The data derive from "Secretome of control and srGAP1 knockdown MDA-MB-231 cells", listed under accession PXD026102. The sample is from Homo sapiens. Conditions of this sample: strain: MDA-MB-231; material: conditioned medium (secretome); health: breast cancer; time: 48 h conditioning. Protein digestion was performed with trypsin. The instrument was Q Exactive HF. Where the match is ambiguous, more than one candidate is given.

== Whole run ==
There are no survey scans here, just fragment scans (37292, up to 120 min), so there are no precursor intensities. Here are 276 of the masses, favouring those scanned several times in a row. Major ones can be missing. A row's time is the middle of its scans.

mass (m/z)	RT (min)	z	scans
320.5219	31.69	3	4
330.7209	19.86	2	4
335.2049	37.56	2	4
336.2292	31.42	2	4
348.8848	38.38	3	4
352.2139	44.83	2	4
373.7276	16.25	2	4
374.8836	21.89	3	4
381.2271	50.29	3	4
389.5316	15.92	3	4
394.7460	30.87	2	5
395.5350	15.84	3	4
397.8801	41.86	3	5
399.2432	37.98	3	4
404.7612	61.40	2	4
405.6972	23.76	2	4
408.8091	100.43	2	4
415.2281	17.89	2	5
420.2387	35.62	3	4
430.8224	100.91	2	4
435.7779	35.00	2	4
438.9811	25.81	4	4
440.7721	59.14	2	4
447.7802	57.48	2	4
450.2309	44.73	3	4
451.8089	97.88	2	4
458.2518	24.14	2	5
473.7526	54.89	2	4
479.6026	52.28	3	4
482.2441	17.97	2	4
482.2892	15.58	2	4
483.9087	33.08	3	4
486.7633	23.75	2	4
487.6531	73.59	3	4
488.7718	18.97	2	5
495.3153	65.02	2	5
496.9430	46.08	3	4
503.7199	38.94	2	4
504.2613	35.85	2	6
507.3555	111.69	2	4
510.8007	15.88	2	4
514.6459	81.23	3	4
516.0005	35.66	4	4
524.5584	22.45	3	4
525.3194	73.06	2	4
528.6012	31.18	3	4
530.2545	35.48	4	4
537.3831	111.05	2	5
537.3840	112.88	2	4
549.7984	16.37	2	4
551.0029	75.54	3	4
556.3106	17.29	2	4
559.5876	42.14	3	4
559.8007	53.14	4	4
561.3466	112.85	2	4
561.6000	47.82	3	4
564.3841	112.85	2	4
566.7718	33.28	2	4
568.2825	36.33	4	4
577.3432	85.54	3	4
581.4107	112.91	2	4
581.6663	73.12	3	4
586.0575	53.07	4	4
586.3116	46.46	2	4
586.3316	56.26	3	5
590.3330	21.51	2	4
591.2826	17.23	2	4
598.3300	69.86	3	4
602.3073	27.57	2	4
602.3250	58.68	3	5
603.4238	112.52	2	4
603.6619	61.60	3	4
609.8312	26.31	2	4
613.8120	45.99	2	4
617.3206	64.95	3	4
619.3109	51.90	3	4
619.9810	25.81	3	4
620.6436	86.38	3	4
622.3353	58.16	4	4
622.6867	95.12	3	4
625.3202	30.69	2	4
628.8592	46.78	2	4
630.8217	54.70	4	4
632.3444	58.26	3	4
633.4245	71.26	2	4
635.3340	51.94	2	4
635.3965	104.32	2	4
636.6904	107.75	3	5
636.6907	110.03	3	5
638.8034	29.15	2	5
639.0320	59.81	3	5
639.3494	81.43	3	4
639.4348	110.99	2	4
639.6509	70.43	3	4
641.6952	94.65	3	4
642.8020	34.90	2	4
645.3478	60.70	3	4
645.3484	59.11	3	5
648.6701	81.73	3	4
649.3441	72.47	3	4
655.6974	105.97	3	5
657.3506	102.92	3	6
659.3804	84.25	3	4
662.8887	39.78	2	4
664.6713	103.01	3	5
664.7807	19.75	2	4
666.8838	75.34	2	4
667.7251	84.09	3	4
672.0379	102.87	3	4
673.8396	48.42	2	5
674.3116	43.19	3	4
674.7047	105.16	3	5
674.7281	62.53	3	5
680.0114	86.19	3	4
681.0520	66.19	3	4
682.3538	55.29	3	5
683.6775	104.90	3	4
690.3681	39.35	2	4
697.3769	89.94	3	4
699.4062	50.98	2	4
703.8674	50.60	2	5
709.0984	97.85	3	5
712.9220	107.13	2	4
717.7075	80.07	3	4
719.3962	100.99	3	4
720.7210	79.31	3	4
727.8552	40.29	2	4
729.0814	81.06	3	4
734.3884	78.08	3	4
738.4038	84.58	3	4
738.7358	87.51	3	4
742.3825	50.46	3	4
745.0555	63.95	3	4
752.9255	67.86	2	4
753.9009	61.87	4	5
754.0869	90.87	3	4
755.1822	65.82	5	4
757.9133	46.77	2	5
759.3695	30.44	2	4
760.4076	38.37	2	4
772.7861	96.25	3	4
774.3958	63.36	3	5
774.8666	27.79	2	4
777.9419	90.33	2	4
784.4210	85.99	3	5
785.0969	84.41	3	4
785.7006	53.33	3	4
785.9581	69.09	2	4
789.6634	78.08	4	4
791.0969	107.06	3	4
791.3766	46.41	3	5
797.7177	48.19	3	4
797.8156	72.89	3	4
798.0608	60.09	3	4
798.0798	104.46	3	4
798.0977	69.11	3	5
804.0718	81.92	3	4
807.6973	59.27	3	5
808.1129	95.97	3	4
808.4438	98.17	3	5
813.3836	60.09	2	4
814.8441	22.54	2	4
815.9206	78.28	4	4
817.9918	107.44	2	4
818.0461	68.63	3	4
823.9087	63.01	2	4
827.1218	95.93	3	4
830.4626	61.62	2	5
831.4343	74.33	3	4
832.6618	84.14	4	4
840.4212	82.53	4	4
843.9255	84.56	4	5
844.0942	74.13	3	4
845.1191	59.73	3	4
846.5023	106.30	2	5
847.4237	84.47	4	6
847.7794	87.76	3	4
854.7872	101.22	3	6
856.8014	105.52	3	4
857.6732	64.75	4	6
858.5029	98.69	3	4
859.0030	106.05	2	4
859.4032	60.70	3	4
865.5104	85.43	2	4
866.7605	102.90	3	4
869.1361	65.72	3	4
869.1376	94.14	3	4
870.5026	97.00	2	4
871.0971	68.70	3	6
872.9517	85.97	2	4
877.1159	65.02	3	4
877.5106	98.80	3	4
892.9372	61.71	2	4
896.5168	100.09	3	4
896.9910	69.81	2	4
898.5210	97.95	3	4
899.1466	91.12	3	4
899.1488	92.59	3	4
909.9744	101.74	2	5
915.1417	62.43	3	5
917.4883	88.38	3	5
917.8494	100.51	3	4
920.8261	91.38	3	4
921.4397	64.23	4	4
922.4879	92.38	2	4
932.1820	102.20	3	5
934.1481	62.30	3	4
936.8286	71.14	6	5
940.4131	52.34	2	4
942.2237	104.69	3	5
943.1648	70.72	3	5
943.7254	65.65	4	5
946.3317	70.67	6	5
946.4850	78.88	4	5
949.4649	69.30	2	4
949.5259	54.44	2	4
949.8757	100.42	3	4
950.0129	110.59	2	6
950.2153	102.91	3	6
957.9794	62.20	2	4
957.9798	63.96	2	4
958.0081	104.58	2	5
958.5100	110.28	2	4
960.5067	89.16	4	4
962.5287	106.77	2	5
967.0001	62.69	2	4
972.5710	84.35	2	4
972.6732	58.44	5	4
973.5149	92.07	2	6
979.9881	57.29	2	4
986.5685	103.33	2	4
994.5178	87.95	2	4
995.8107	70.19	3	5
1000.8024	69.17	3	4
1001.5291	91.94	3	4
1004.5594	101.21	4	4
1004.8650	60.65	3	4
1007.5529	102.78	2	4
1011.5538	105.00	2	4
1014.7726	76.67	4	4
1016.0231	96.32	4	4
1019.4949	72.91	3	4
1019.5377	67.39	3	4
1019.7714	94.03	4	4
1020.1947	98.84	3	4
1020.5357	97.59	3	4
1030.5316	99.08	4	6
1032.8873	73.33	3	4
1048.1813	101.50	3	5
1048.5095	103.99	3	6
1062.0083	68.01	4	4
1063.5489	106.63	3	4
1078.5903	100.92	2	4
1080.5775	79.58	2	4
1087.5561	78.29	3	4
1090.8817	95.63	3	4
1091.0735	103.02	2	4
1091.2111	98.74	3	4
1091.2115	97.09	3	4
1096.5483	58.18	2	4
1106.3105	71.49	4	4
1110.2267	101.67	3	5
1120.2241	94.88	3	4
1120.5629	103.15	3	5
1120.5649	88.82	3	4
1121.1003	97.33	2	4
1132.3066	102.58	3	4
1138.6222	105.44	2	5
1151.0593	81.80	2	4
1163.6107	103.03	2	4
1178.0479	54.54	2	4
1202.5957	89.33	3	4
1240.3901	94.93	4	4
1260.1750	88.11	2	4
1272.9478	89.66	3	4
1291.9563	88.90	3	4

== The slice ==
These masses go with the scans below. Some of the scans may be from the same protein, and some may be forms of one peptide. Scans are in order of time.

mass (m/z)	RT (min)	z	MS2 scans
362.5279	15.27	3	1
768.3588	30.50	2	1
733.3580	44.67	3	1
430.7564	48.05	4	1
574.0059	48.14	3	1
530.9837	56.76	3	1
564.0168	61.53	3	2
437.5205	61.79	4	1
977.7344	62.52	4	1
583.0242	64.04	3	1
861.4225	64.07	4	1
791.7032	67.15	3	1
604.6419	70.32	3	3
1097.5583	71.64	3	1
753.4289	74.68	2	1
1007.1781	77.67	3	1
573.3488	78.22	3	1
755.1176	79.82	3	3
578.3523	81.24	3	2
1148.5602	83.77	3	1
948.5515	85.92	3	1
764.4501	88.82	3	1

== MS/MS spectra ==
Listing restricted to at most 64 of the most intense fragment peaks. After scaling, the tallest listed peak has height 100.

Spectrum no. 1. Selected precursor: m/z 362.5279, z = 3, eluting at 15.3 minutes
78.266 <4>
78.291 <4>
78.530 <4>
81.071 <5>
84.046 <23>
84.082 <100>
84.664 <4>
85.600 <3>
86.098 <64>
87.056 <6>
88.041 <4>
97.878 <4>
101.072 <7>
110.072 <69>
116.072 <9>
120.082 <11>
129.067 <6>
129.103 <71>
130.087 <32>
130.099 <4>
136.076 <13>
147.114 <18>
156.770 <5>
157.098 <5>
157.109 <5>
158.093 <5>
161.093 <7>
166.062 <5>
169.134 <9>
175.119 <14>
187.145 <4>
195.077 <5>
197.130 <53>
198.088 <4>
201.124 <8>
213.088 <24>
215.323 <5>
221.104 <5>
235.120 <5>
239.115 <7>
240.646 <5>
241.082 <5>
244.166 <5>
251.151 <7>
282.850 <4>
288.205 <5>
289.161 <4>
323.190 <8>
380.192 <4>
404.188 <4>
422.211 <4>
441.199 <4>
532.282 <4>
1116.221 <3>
Marked peaks: no assignments
Assignment: none found

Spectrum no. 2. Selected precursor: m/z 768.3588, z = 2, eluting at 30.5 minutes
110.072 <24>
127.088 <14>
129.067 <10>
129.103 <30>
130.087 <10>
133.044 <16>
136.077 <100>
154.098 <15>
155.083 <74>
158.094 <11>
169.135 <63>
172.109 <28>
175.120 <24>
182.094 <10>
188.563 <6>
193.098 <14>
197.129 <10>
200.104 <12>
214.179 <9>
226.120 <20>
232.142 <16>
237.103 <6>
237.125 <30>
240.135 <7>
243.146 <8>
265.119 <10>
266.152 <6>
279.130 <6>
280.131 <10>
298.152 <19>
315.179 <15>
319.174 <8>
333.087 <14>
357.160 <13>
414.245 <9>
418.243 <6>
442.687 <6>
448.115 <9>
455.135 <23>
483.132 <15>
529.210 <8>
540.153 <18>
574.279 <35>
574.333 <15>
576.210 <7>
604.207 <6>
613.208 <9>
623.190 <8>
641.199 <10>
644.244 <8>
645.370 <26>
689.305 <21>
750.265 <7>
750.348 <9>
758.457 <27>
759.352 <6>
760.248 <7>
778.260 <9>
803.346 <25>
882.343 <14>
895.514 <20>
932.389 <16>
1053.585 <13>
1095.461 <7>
Marked peaks: 110.072 Imm-H | 158.094 y1-NH3+ | 175.120 y1+ | 232.142 y2+ | 319.174 y3+ | 418.243 y4+ | 455.135 a4+ | 483.132 b4+ | 540.153 b5+ | 574.333 y6+ | 613.208 a6+ | 623.190 b6-H2O+ | 641.199 b6+ | 645.370 y7+ | 750.265 a7+ | 758.457 y8+ | 759.352 precursor-H2O++ | 760.248 b7-H2O+ | 778.260 b7+ | 895.514 y9+ | 1053.585 y11+
Assignment: C(+39.99)DSHGTHLAGVVSGR
Est. probability: 0.70
Lower-ranked matches: nothing close

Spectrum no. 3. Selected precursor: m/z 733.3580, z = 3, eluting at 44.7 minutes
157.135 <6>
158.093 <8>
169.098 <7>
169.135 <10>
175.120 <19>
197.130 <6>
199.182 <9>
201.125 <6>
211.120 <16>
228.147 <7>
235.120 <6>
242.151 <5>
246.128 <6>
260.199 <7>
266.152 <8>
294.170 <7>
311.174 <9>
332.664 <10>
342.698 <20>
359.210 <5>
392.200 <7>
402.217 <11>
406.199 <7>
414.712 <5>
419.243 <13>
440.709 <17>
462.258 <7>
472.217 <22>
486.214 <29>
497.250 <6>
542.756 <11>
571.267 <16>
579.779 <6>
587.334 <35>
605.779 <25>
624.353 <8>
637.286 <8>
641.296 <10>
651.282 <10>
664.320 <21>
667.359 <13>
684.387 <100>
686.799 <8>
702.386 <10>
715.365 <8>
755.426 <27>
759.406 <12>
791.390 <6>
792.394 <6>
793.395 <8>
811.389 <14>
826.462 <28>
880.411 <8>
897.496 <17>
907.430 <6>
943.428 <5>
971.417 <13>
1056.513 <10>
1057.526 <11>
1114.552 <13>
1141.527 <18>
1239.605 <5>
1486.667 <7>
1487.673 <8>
Marked peaks: 158.093 y1-NH3+ | 169.098 AP internal | 175.120 y1+ | 211.120 b2-NH3+ | 228.147 b2+ | 235.120 PH internal | 266.152 APP internal | 294.170 y5++ | 311.174 AAAP internal | 332.664 b6++ | 342.698 y6++ | 402.217 y3-NH3+ | 406.199 b7++ | 419.243 y3+ | 462.258 b4+ | 486.214 b8++ | 542.756 b9++ | 571.267 b10++ | 587.334 y5+ | 651.282 b11++ | 664.320 b6+ | 667.359 y6-NH3+ | 684.387 y6+ | 686.799 b12++ | 755.426 y7+ | 811.389 b7+ | 826.462 y8+ | 897.496 y9+ | 943.428 a8+ | 971.417 b8+ | 1057.526 y10+ | 1114.552 y11+ | 1141.527 b10+
Assignment: ARPHSDFC(+57.02)LGC(+57.02)AAAPPAPFR
Est. probability: 0.99
Lower-ranked matches: nothing close

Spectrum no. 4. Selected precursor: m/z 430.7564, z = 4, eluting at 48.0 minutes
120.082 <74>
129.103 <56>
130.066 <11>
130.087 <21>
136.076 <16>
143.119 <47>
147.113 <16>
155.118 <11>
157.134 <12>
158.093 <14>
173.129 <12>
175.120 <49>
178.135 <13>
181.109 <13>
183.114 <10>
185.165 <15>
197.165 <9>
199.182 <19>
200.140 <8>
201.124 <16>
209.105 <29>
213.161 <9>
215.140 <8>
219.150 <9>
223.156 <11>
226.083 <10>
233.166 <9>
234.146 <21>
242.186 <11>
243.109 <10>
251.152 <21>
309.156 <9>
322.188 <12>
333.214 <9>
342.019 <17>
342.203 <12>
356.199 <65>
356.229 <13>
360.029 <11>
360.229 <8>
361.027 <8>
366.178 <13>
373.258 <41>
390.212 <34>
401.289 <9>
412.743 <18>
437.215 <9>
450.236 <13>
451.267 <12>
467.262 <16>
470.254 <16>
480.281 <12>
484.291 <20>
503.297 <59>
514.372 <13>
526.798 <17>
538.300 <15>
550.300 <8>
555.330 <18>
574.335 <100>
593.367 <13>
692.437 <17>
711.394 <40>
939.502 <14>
Marked peaks: 158.093 y1-NH3+ | 175.120 y1+ | 181.109 HA-CO internal | 209.105 HA internal | 223.156 LH-CO internal | 242.186 b2+ | 243.109 NQ internal | 251.152 LH internal | 322.188 LHA internal | 342.203 LLD internal | 356.199 y7++ | 356.229 b3+ | 366.178 DLH internal | 390.212 y4+ | 412.743 y8++ | 437.215 DLHA internal | 467.262 b4-NH3+ | 470.254 y9++ | 484.291 b4+ | 503.297 y5+ | 526.798 y10++ | 538.300 b5-NH3+ | 555.330 b5+ | 574.335 y6+ | 711.394 y7+ | 939.502 y9+
Assignment: KLNQALLDLHALGSAR
Est. probability: 0.99
Lower-ranked matches: nothing close

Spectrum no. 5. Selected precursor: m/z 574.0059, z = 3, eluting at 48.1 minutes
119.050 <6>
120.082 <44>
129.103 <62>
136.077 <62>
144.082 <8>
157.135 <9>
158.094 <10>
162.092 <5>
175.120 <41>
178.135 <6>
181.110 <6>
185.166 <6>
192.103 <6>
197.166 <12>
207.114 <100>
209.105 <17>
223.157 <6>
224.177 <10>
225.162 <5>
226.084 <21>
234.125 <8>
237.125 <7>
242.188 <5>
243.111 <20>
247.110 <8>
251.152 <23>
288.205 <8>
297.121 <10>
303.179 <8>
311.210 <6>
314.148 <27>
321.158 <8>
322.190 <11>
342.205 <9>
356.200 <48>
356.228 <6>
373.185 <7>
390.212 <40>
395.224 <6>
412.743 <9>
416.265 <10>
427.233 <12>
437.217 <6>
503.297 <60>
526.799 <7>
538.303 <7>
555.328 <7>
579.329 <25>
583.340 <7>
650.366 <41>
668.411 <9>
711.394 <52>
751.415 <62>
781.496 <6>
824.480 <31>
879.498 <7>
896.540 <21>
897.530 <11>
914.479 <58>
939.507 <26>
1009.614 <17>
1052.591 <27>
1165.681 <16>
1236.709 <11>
The same neutral mass as scan 4, in a different charge state and at about the same time. Shared peaks include scan 4's y1+, y4+, y5+, y7+, y7++, y8++, y9+ and y10++.
Marked peaks: 158.094 y1-NH3+ | 175.120 y1+ | 224.177 b2-H2O+ | 225.162 b2-NH3+ | 242.188 b2+ | 314.148 NQA internal | 322.190 LHA internal | 342.205 LLD internal | 356.200 y7++ | 356.228 b3+ | 373.185 y4-NH3+ | 390.212 y4+ | 412.743 y8++ | 427.233 LNQA internal | 437.217 DLHA internal | 503.297 y5+ | 526.799 y10++ | 538.303 b5-NH3+ | 555.328 b5+ | 583.340 y11++ | 668.411 b6+ | 711.394 y7+ | 781.496 b7+ | 824.480 y8+ | 879.498 b8-NH3+ | 939.507 y9+ | 1009.614 b9+ | 1052.591 y10+ | 1165.681 y11+ | 1236.709 y12+
Assignment: KLNQALLDLHALGSAR
Est. probability: 0.99
Lower-ranked matches: nothing close
Probable co-eluting peptide: SFYTAYLQR, 2+, precursor 574.80. Ions: 303.179 y2+ | 416.265 y3+ | 579.329 y4+ | 650.366 y5+ | 751.415 y6+ | 914.479 y7+

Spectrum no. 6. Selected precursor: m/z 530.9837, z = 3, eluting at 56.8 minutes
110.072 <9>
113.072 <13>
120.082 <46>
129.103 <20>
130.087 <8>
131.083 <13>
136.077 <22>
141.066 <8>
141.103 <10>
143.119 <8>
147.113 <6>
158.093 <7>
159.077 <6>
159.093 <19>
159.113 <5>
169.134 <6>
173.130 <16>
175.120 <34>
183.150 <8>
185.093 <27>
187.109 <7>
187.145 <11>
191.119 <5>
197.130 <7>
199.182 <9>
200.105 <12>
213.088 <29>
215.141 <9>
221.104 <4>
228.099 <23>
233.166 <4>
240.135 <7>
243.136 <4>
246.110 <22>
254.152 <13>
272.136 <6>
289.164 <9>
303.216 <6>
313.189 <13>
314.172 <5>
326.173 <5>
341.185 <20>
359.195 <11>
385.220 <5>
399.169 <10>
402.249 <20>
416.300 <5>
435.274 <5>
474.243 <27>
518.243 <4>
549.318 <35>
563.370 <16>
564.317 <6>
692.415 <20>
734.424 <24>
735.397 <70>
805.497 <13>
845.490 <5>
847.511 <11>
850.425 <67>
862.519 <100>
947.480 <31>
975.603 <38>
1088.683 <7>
Marked peaks: 120.082 Imm-F | 129.103 y1-H2O+ | 130.087 y1-NH3+ | 131.083 a2+ | 141.066 b2-H2O+ | 147.113 y1+ | 159.077 b2+ | 228.099 SGT-H2O internal | 240.135 b3-H2O+ | 246.110 SGT internal | 303.216 y2+ | 359.195 SGTL internal | 416.300 y3+ | 563.370 y4+ | 692.415 y5+ | 805.497 y6+ | 845.490 y7-NH3+ | 862.519 y7+ | 975.603 y8+ | 1088.683 y9+
Assignment: GTVSGTLIGLEFIRK
Est. probability: 0.99
Lower-ranked matches: nothing close

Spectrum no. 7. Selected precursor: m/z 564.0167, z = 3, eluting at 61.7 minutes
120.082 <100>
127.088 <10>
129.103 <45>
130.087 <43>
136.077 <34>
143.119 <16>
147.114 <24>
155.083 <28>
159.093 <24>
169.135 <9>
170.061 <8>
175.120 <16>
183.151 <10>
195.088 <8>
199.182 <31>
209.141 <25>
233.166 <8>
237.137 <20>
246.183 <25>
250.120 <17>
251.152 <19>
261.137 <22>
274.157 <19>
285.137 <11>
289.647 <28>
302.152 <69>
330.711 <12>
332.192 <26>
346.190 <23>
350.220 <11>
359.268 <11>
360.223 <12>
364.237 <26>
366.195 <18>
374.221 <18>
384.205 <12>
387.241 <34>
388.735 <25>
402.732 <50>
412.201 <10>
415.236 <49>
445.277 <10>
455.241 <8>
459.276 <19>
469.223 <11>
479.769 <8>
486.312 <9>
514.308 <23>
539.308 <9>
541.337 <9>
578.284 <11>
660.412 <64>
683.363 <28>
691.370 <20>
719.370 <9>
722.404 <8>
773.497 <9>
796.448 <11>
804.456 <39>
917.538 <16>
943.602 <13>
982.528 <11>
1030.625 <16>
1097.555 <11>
Marked peaks: 120.082 Imm-F | 129.103 y1-H2O+ | 130.087 y1-NH3+ | 147.114 y1+ | 199.182 a2+ | 246.183 y2+ | 302.152 PGF internal | 330.711 y6++ | 350.220 LHV internal | 359.268 y3+ | 364.237 b3+ | 374.221 b6++ | 384.205 HVF internal | 402.732 b7++ | 415.236 LPGF internal | 455.241 FHGL internal | 459.276 b8++ | 514.308 PGFLV internal | 660.412 y6+ | 773.497 y7+ | 804.456 b7+ | 917.538 b8+ | 943.602 y9+ | 1030.625 b9+
Assignment: ILHVFHGLLPGFLVK
Est. probability: 0.99
Lower-ranked matches: nothing close

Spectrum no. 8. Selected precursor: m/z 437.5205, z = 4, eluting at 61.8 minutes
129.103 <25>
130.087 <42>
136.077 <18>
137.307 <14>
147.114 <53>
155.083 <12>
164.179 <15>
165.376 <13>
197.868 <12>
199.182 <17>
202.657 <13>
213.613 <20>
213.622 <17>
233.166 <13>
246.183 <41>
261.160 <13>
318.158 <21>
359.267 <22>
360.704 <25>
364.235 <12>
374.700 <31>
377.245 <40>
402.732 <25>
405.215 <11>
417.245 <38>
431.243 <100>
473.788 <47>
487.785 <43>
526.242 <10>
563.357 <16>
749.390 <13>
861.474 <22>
Relative to scan 7, the neutral mass is about 57.02 Da heavier. Shared peaks include scan 7's b3+, y1+, y2+ and y3+. Moved by the same mass, divided by the ion's charge: that scan's b6++ to 402.732, b7+ to 861.474, b7++ to 431.243, b8++ to 487.785.
Marked peaks: 129.103 y1-H2O+ | 130.087 y1-NH3+ | 147.114 y1+ | 155.083 PG internal | 199.182 a2+ | 233.166 FL-CO internal | 246.183 y2+ | 261.160 FL internal | 359.267 y3+ | 364.235 b3+ | 402.732 b6++ | 431.243 b7++ | 487.785 b8++ | 563.357 y5+ | 861.474 b7+
Assignment: ILHVFH(+57.02)GLLPGFLVK
Est. probability: 0.55
Lower-ranked matches: (+57.02)-ILHVFHGLLPGFLVK - 0.10; ILH(+57.02)VFHGLLPGFLVK - 0.05
The doubt is over which residue is modified.

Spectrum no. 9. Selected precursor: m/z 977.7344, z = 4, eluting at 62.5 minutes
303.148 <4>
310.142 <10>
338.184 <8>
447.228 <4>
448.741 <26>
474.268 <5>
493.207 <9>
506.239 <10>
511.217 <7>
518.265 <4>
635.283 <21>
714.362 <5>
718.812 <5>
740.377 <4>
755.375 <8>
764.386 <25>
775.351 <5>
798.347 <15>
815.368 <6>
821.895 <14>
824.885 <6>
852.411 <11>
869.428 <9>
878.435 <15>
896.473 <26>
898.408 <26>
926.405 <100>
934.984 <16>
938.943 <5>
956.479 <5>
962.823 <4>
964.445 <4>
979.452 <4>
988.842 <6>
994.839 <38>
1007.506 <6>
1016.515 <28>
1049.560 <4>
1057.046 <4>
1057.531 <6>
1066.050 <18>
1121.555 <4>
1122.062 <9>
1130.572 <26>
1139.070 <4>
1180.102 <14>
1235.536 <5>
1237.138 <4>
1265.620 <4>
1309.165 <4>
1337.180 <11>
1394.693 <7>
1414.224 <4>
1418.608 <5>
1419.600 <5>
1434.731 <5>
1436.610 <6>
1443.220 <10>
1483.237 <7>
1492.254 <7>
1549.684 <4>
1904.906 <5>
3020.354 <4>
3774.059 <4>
Marked peaks: 303.148 b2-NH3+ | 310.142 PPD internal | 447.228 y11+++ | 448.741 y7++ | 474.268 y4+ | 506.239 b4+ | 511.217 PPDGGS internal | 635.283 b5+ | 718.812 b13++ | 755.375 y13-H2O++ | 764.386 y13++ | 775.351 b14++ | 798.347 b6+ | 821.895 y14++ | 824.885 b15++ | 869.428 y15-H2O++ | 878.435 y15++ | 896.473 y7+ | 898.408 a7+ | 926.405 b7+ | 934.984 y16++ | 938.943 b17++ | 994.839 y27+++ | 1007.506 y17-H2O++ | 1016.515 y17++ | 1057.046 y18-H2O++ | 1057.531 y18-NH3++ | 1066.050 y18++ | 1121.555 y19-H2O++ | 1122.062 y19-NH3++ | 1130.572 y19++ | 1180.102 y20++ | 1235.536 b10+ | 1337.180 y24++ | 1394.693 y25++ | 1418.608 b13-H2O+ | 1419.600 b13-NH3+ | 1434.731 y26-NH3++ | 1436.610 b13+ | 1443.220 y26++ | 1483.237 y27-NH3++ | 1549.684 b14+
Assignment: YRADEYQPPDGGSLVEVYLLDTSIQSDHREIEGR
Est. probability: 0.99
Lower-ranked matches: nothing close

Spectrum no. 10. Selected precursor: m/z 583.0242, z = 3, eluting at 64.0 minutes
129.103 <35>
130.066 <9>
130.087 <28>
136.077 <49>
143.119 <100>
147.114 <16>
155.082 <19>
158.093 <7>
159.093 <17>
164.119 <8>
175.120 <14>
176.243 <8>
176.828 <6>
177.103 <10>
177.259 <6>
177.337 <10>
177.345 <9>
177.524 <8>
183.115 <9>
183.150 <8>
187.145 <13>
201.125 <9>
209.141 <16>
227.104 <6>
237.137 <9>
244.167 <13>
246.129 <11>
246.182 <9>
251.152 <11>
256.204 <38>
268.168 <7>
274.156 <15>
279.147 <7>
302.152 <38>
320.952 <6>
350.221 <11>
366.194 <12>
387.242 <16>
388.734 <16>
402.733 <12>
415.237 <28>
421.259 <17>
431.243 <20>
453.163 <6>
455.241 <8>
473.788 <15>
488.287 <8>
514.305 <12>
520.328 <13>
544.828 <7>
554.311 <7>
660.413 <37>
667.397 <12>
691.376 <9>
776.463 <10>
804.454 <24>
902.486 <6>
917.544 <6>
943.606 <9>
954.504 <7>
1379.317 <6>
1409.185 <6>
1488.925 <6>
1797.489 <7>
Marked peaks: 129.103 y1-H2O+ | 130.087 y1-NH3+ | 147.114 y1+ | 246.182 y2+ | 268.168 LPG internal | 302.152 PGF internal | 402.733 b6++ | 415.237 LPGF internal | 421.259 b3+ | 431.243 b7++ | 455.241 FHGL internal | 514.305 PGFLV internal | 520.328 b4+ | 554.311 LH(+57.02)VF internal | 660.413 y6+ | 667.397 b5+ | 776.463 a6+ | 804.454 b6+ | 943.606 y9+
Assignment: ILH(+57.02)VFHGLLPGFLVK
Est. probability: 0.40
Lower-ranked matches: (+57.02)-ILHVFHGLLPGFLVK - 0.35
The doubt is over which residue is modified.

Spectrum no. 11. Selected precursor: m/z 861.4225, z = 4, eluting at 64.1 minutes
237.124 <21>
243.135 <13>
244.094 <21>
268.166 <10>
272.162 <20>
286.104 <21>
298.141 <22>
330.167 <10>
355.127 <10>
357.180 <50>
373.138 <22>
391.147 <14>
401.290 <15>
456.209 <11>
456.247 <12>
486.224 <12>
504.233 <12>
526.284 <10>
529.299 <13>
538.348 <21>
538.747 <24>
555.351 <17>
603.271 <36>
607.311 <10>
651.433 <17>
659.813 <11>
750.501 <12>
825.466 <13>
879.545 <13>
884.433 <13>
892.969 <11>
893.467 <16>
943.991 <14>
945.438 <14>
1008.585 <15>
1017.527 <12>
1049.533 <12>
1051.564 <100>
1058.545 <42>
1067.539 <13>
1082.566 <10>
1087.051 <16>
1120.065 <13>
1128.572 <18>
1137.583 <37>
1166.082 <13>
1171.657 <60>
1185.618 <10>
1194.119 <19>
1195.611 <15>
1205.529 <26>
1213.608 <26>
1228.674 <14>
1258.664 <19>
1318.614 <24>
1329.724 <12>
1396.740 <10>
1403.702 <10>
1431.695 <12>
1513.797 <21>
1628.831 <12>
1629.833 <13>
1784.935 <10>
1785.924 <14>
Marked peaks: 244.094 b2+ | 1067.539 b10-NH3+ | 1213.608 b11+ | 1628.831 b16+ | 1629.833 b16+ iso1
Assignment: ENVSILAEDLEGSLASSVAGPNSESM(+15.99)IFETTTK
Est. probability: 0.40
Lower-ranked matches: HQRIHTGERPYQC(+57.02)EEC(+57.02)GRAFNDNANLIR isolated at M+1 - 0.05
More than one peptide fits the precursor and some of the fragments.

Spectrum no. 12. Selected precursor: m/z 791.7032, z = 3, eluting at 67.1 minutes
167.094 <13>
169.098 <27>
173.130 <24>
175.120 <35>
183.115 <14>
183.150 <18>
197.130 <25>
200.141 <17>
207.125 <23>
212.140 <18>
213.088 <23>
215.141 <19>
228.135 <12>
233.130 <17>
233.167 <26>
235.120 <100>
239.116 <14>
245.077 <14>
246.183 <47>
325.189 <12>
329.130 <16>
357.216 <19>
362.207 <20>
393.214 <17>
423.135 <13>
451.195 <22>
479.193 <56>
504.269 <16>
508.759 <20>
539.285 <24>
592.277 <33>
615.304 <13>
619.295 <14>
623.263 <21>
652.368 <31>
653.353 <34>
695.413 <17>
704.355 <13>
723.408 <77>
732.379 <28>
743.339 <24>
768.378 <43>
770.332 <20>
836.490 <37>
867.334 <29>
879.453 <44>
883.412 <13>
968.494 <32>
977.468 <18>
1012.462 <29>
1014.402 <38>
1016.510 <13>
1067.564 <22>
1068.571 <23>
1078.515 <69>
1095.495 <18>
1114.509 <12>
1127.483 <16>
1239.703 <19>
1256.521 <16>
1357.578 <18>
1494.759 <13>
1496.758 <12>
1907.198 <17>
Marked peaks: 245.077 b2+ | 246.183 y2+ | 357.216 y3-H2O+ | 423.135 C(+57.02)DF internal | 451.195 a4+ | 479.193 b4+ | 504.269 y4+ | 508.759 y8++ | 592.277 b5+ | 619.295 y5+ | 623.263 PHLC(+57.02)D internal | 732.379 y6+ | 770.332 PHLC(+57.02)DF internal | 867.334 b7+ | 879.453 y7+ | 1014.402 b8+ | 1016.510 y8+ | 1127.483 b9+ | 1256.521 b10+ | 1357.578 b11+
Assignment: (+27.99)-TDPHLC(+57.02)DFLETHFLDEEVK
Est. probability: 0.70
Lower-ranked matches: T(+27.99)DPHLC(+57.02)DFLETHFLDEEVK - 0.10
The doubt is over which residue is modified.

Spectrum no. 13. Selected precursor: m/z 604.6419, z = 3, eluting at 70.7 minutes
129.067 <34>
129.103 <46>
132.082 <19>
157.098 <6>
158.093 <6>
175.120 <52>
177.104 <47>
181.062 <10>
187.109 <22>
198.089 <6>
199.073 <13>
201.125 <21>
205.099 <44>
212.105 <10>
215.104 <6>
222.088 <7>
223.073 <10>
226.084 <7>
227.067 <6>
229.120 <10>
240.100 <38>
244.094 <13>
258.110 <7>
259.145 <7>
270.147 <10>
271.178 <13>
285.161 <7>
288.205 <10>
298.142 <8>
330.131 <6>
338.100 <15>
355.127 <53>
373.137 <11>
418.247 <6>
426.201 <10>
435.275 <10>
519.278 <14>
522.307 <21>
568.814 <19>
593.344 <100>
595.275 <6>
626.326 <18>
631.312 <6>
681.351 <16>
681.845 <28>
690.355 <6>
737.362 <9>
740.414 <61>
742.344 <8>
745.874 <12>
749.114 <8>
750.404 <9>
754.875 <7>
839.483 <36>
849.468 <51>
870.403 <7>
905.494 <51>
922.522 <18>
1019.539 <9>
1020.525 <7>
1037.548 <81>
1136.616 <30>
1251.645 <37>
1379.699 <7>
Marked peaks: 158.093 y1-NH3+ | 175.120 y1+ | 626.326 b10++ | 681.351 b11-H2O++ | 681.845 b11-NH3++ | 690.355 b11++ | 745.874 b12-H2O++ | 754.875 b12++ | 1251.645 b10+ | 1379.699 b11+
Assignment: LQEQQERLPEQEER
Est. probability: 0.40
Lower-ranked matches: nothing close

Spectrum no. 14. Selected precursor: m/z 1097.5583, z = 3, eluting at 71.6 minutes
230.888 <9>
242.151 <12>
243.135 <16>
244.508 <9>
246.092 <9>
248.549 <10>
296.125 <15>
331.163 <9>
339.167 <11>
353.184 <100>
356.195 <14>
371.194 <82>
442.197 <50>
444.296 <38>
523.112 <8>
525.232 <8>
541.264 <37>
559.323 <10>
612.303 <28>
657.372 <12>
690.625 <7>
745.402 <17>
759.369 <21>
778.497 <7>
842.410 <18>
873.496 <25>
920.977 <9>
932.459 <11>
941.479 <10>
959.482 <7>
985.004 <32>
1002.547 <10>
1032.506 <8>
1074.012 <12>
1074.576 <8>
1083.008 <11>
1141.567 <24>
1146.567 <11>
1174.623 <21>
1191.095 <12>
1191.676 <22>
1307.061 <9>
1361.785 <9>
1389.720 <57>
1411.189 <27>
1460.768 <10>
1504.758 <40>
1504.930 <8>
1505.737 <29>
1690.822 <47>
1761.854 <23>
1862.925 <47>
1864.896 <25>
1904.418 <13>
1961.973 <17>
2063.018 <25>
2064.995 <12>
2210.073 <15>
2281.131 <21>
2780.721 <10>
Marked peaks: 242.151 LQ internal | 243.135 b2+ | 353.184 b3-H2O+ | 371.194 b3+ | 442.197 PSEQ internal | 444.296 y4+ | 541.264 PSEQV internal | 559.323 y5+ | 612.303 PSEQVA internal | 745.402 y6+ | 873.496 y7+ | 1002.547 y8+ | 1174.623 y10+ | 1389.720 y12+ | 1411.189 y25++ | 1504.758 y13+ | 1690.822 y14+ | 1761.854 y15+ | 1862.925 y16+ | 1961.973 y17+ | 2063.018 y18+ | 2210.073 y19+ | 2281.131 y20+
Assignment: ELQVPSEQVAFTVTAWDSQTAEKWDAVVR
Est. probability: 0.99
Lower-ranked matches: nothing close

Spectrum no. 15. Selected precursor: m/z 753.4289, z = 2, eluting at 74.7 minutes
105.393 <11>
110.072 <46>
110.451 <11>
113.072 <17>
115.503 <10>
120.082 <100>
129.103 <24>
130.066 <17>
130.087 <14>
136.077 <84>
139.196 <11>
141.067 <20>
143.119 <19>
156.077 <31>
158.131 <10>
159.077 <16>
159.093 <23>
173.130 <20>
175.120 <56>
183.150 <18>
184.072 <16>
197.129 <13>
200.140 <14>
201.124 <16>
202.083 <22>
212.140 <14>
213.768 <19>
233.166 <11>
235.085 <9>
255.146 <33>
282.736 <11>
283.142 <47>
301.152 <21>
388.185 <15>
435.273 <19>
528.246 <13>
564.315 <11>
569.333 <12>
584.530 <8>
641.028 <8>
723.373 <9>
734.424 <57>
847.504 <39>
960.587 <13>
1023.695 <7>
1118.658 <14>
Marked peaks: 120.082 Imm-F | 141.067 GT-H2O internal | 159.077 GT internal | 173.130 TV-CO internal | 175.120 y1+ | 184.072 b2-H2O+ | 201.124 TV internal | 202.083 b2+ | 283.142 b3-H2O+ | 301.152 b3+ | 388.185 b4+ | 435.273 y3+ | 528.246 b6-H2O+ | 564.315 y4+ | 734.424 y6+ | 847.504 y7+ | 960.587 y8+ | 1118.658 y10+
Assignment: (+43.01)-GTVSGTLIGLEFIR
Est. probability: 0.85
Lower-ranked matches: nothing close

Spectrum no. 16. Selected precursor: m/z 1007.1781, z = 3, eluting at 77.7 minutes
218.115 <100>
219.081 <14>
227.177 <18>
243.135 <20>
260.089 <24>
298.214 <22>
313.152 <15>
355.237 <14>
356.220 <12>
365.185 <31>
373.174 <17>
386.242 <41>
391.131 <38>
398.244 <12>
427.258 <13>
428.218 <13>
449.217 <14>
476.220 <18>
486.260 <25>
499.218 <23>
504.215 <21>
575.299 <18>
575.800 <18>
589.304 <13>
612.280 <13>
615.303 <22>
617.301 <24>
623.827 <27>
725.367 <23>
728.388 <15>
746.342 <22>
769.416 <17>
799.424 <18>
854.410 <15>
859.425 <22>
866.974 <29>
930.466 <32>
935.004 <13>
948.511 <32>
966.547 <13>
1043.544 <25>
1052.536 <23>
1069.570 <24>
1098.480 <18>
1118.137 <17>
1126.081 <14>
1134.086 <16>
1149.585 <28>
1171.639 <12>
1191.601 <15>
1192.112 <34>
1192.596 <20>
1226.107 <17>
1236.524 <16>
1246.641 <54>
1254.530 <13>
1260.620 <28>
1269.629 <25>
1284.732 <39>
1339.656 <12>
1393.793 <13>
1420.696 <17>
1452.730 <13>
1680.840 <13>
Marked peaks: 218.115 y2+ | 219.081 b2+ | 260.089 SGD internal | 298.214 LAL internal | 356.220 LLE internal | 365.185 y3+ | 373.174 SGDL internal | 391.131 b4+ | 427.258 LELA internal | 449.217 PHVD internal | 476.220 a5+ | 504.215 b5+ | 589.304 a6+ | 612.280 PHVDY internal | 617.301 b6+ | 725.367 PHVDYI internal | 746.342 b7+ | 859.425 b8+ | 866.974 b16++ | 930.466 b9+ | 948.511 b17++ | 1043.544 b10+ | 1069.570 b19++ | 1134.086 b20++ | 1171.639 b11+ | 1191.601 b21++ | 1192.112 b21++ iso1 | 1226.107 b22-H2O++ | 1269.629 b23-H2O++ | 1284.732 b12+
Assignment: MSGDLLELALKLPHVDYIEEDSSVFAQ
Est. probability: 0.99
Lower-ranked matches: nothing close

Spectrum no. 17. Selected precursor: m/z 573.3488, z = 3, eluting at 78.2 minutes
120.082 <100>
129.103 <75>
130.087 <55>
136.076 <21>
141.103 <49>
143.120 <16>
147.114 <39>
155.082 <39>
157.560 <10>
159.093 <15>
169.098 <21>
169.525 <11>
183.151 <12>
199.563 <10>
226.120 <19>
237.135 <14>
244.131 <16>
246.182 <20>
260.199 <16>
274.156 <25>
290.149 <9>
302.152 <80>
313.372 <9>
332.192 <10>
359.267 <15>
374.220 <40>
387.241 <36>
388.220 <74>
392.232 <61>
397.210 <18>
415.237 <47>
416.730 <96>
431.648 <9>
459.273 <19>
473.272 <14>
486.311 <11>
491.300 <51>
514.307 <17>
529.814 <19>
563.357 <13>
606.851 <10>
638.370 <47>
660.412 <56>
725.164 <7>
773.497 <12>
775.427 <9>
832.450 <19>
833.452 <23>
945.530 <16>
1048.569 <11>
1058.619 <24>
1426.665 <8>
Against scan 7, this peptide measures about 28.00 Da heavier. The peaks in common include scan 7's y1+, y2+, y3+, y6+ and y7+. Moved by the same mass, divided by the ion's charge: that scan's b3+ to 392.232, b6++ to 388.220, b7+ to 832.450, b7++ to 416.730, b8+ to 945.530.
Marked peaks: 120.082 Imm-F | 129.103 y1-H2O+ | 130.087 y1-NH3+ | 147.114 y1+ | 155.082 PG internal | 237.135 HV internal | 246.182 y2+ | 302.152 PGF internal | 359.267 y3+ | 374.220 b3-H2O+ | 388.220 b6++ | 392.232 b3+ | 415.237 LPGF internal | 416.730 b7++ | 473.272 b8++ | 491.300 b4+ | 514.307 PGFLV internal | 529.814 b9++ | 563.357 y5+ | 606.851 b11++ | 638.370 b5+ | 660.412 y6+ | 773.497 y7+ | 775.427 b6+ | 832.450 b7+ | 945.530 b8+ | 1058.619 b9+
Assignment: (+27.99)-ILHVFHGLLPGFLVK
Est. probability: 0.80
Lower-ranked matches: nothing close

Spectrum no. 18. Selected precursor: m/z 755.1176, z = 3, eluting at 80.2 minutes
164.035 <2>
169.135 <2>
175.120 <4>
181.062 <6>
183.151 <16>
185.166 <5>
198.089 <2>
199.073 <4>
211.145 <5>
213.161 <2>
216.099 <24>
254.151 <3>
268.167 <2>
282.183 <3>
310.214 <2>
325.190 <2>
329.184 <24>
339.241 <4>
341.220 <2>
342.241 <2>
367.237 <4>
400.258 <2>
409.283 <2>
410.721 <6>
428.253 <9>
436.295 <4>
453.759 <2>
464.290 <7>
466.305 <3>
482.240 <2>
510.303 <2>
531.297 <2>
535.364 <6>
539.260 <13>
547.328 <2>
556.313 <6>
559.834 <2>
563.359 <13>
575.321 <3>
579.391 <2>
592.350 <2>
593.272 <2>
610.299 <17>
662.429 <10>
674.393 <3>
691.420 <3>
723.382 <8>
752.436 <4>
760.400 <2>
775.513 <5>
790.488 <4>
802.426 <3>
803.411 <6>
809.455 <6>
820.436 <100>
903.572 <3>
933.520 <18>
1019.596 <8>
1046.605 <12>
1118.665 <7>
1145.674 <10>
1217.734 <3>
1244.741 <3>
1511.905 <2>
Marked peaks: 175.120 y1+ | 183.151 PL-CO internal | 185.166 LV-CO internal | 198.089 b2-H2O+ | 199.073 b2-NH3+ | 211.145 PL internal | 213.161 LV internal | 216.099 b2+ | 254.151 PVG internal | 268.167 GPL internal | 282.183 PLA internal | 310.214 PLV internal | 325.190 VQP internal | 329.184 b3+ | 341.220 QLV internal | 367.237 VGPL internal | 400.258 a4+ | 409.283 PLVV internal | 410.721 y8++ | 428.253 b4+ | 464.290 PVGPL internal | 482.240 y4+ | 539.260 y5+ | 556.313 b5+ | 563.359 PVGPLV internal | 593.272 y6-NH3+ | 610.299 y6+ | 723.382 y7+ | 752.436 b7+ | 802.426 y8-H2O+ | 803.411 y8-NH3+ | 809.455 b8+ | 820.436 y8+ | 933.520 y9+ | 1019.596 b10+ | 1046.605 y10+ | 1118.665 b11+ | 1145.674 y11+ | 1217.734 b12+ | 1244.741 y12+ | 1511.905 y15+
Assignment: SQLVQPVGPLVVLLPLAGGYSR
Est. probability: 0.99
Lower-ranked matches: nothing close

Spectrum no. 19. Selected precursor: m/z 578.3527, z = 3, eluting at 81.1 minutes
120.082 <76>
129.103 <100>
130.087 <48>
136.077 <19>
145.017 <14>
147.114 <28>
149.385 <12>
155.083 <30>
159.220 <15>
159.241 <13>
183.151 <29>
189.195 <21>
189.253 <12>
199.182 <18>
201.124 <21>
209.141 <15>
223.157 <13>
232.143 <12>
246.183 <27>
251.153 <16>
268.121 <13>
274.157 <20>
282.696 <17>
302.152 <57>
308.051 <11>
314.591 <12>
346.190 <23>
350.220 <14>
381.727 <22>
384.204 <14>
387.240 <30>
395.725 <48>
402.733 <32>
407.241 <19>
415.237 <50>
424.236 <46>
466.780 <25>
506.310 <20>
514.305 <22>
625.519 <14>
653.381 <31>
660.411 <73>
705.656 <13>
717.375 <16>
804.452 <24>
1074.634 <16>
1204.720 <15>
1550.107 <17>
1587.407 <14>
Relative to scan 7, the neutral mass is about 43.01 Da heavier. The peaks in common include that scan's y1+, y2+ and y6+. Shifted by that mass, divided by the ion's charge: that scan's b3+ to 407.241, b6++ to 395.725, b7++ to 424.236.
Marked peaks: 120.082 Imm-F | 129.103 a1+ | 130.087 y1-NH3+ | 147.114 y1+ | 155.083 PG internal | 223.157 LH-CO internal | 246.183 y2+ | 251.153 LH internal | 302.152 PGF internal | 350.220 LHV internal | 384.204 HVF internal | 395.725 b6++ | 407.241 b3+ | 415.237 LPGF internal | 424.236 b7++ | 506.310 b4+ | 514.305 PGFLV internal | 653.381 b5+ | 660.411 y6+
Assignment: (+43.01)-ILHVFHGLLPGFLVK
Est. probability: 0.80
Lower-ranked matches: nothing close

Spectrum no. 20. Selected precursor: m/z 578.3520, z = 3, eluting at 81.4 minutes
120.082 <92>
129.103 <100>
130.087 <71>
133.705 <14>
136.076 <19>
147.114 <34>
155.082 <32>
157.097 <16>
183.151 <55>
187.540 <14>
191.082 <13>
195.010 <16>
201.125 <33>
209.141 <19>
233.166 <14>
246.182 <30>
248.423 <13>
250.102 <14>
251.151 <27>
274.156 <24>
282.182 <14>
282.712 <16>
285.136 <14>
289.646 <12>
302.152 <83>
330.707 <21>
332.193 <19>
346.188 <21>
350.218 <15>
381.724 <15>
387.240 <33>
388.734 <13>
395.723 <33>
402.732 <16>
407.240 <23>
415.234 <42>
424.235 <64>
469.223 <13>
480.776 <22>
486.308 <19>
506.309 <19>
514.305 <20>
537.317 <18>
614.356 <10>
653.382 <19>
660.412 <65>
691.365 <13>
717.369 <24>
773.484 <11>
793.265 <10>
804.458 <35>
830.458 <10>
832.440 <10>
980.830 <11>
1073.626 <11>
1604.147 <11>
Relative to scan 7, the neutral mass is about 43.01 Da heavier. Shared peaks include scan 7's y1+, y2+, y6+, y6++ and y7+. Shifted by that mass, divided by the ion's charge: scan 7's b3+ to 407.240, b6++ to 395.723, b7++ to 424.235, b8++ to 480.776, b9+ to 1073.626.
Marked peaks: 120.082 Imm-F | 129.103 a1+ | 130.087 y1-NH3+ | 147.114 y1+ | 155.082 PG internal | 157.097 b1+ | 246.182 y2+ | 251.151 LH internal | 282.182 y5++ | 285.136 FH internal | 302.152 PGF internal | 330.707 y6++ | 350.218 LHV internal | 395.723 b6++ | 407.240 b3+ | 415.234 b7-H2O++ | 424.235 b7++ | 480.776 b8++ | 506.309 b4+ | 514.305 PGFLV internal | 537.317 b9++ | 614.356 b11++ | 653.382 b5+ | 660.412 y6+ | 773.484 y7+ | 1073.626 b9+
Assignment: (+43.01)-ILHVFHGLLPGFLVK
Est. probability: 0.85
Lower-ranked matches: nothing close

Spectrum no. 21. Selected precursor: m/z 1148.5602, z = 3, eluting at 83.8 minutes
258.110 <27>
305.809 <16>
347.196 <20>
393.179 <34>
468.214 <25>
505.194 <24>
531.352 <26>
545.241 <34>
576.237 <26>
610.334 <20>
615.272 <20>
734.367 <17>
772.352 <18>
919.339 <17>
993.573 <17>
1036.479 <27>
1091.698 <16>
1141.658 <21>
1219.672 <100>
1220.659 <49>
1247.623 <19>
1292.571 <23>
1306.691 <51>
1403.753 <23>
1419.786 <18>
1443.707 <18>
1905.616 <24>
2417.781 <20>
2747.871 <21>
Marked peaks: 393.179 b3+ | 505.194 PEYD internal | 531.352 y5+ | 576.237 PEYDA internal | 610.334 y11++ | 993.573 y9+ | 1036.479 b9+ | 1219.672 y11+ | 1306.691 y12+ | 1419.786 y13+
Assignment: TQYMDGINIDIEQEVNC(+57.02)LSPEYDALTALVK isolated at M+1
Est. probability: 0.50
Lower-ranked matches: TQYMDGINIDIEQEVN(+0.98)C(+57.02)LSPEYDALTALVK - 0.05
The extra dalton could be deamidation or an isotope peak.

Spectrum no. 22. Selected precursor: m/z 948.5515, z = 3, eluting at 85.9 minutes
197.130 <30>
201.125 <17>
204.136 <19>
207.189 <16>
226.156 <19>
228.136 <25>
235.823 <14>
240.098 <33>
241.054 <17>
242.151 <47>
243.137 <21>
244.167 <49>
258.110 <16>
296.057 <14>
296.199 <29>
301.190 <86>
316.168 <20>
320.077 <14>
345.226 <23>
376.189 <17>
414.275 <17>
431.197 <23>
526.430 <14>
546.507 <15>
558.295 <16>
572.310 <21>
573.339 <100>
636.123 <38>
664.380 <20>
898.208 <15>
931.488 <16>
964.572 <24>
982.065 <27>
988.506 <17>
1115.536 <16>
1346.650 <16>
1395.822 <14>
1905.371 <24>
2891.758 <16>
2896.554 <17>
Marked peaks: no assignments
Assignment: none found

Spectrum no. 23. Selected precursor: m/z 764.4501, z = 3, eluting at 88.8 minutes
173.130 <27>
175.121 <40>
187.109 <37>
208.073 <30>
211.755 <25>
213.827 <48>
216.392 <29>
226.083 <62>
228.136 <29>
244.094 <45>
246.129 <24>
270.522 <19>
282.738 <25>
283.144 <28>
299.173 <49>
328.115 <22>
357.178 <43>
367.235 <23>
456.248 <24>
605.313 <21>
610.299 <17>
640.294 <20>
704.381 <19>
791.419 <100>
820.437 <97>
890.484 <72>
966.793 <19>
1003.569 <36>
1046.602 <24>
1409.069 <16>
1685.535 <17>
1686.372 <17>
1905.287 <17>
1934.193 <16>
Marked peaks: 175.121 y1+ | 226.083 b2-H2O+ | 244.094 b2+ | 299.173 LAGG internal | 357.178 b3+ | 367.235 VGPL internal | 456.248 b4+ | 610.299 y6+ | 820.437 y8+ | 1046.602 y10+
Assignment: (+27.99)-SQLVQPVGPLVVLLPLAGGYSR
Est. probability: 0.40
Lower-ranked matches: nothing close

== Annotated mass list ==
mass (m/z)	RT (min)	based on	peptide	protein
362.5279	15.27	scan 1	not assigned	-
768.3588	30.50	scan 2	C(+39.99)DSHGTHLAGVVSGR (uncertain)	PCSK9, if the peptide is right
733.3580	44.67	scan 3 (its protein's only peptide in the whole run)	ARPHSDFC(+57.02)LGC(+57.02)AAAPPAPFR	TNFRSF12A (rests on one peptide)
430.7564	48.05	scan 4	KLNQALLDLHALGSAR	FTL
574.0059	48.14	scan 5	KLNQALLDLHALGSAR	FTL
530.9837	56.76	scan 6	GTVSGTLIGLEFIRK	PCSK9
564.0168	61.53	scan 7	ILHVFHGLLPGFLVK	PCSK9
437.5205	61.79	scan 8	ILHVFH(+57.02)GLLPGFLVK (uncertain)	PCSK9, if the peptide is right
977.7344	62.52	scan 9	YRADEYQPPDGGSLVEVYLLDTSIQSDHREIEGR	PCSK9
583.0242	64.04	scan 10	ILH(+57.02)VFHGLLPGFLVK (only a guess)	PCSK9, if the peptide is right
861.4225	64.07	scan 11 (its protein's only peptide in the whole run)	ENVSILAEDLEGSLASSVAGPNSESM(+15.99)IFETTTK (only a guess)	NUP133, if the peptide is right (rests on one peptide)
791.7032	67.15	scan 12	(+27.99)-TDPHLC(+57.02)DFLETHFLDEEVK (site uncertain)	FTL
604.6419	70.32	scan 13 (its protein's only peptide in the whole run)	LQEQQERLPEQEER (only a guess)	GOLGA8DP (or a close relative), if the peptide is right (rests on one peptide)
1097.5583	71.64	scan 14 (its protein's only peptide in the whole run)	ELQVPSEQVAFTVTAWDSQTAEKWDAVVR	CDH4 (rests on one peptide)
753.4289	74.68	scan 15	(+43.01)-GTVSGTLIGLEFIR	PCSK9
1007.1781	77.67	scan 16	MSGDLLELALKLPHVDYIEEDSSVFAQ	PCSK9
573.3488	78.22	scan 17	(+27.99)-ILHVFHGLLPGFLVK (uncertain)	PCSK9, if the peptide is right
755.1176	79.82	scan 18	SQLVQPVGPLVVLLPLAGGYSR	PCSK9
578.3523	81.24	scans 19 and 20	(+43.01)-ILHVFHGLLPGFLVK	PCSK9
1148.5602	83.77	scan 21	TQYMDGINIDIEQEVNC(+57.02)LSPEYDALTALVK isolated at M+1 (uncertain)	CTBS, if the peptide is right
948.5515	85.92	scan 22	not assigned	-
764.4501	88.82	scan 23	(+27.99)-SQLVQPVGPLVVLLPLAGGYSR (only a guess)	PCSK9, if the peptide is right

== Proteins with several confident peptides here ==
- Scans 4, 5 and 12: 2 peptides of Ferritin light chain (FTL, P02792). These scans cover residues 106-140 of its 175 residues.
- Scans 6, 7, 9, 15, 16, 18 and 20: 6 peptides of Proprotein convertase subtilisin/kexin type 9 (PCSK9, Q8NBP7). These scans cover residues 111-152, 166-199 and 259-295 of its 692 residues. Scans 2, 8, 10, 17, 19 and 23 may belong here too.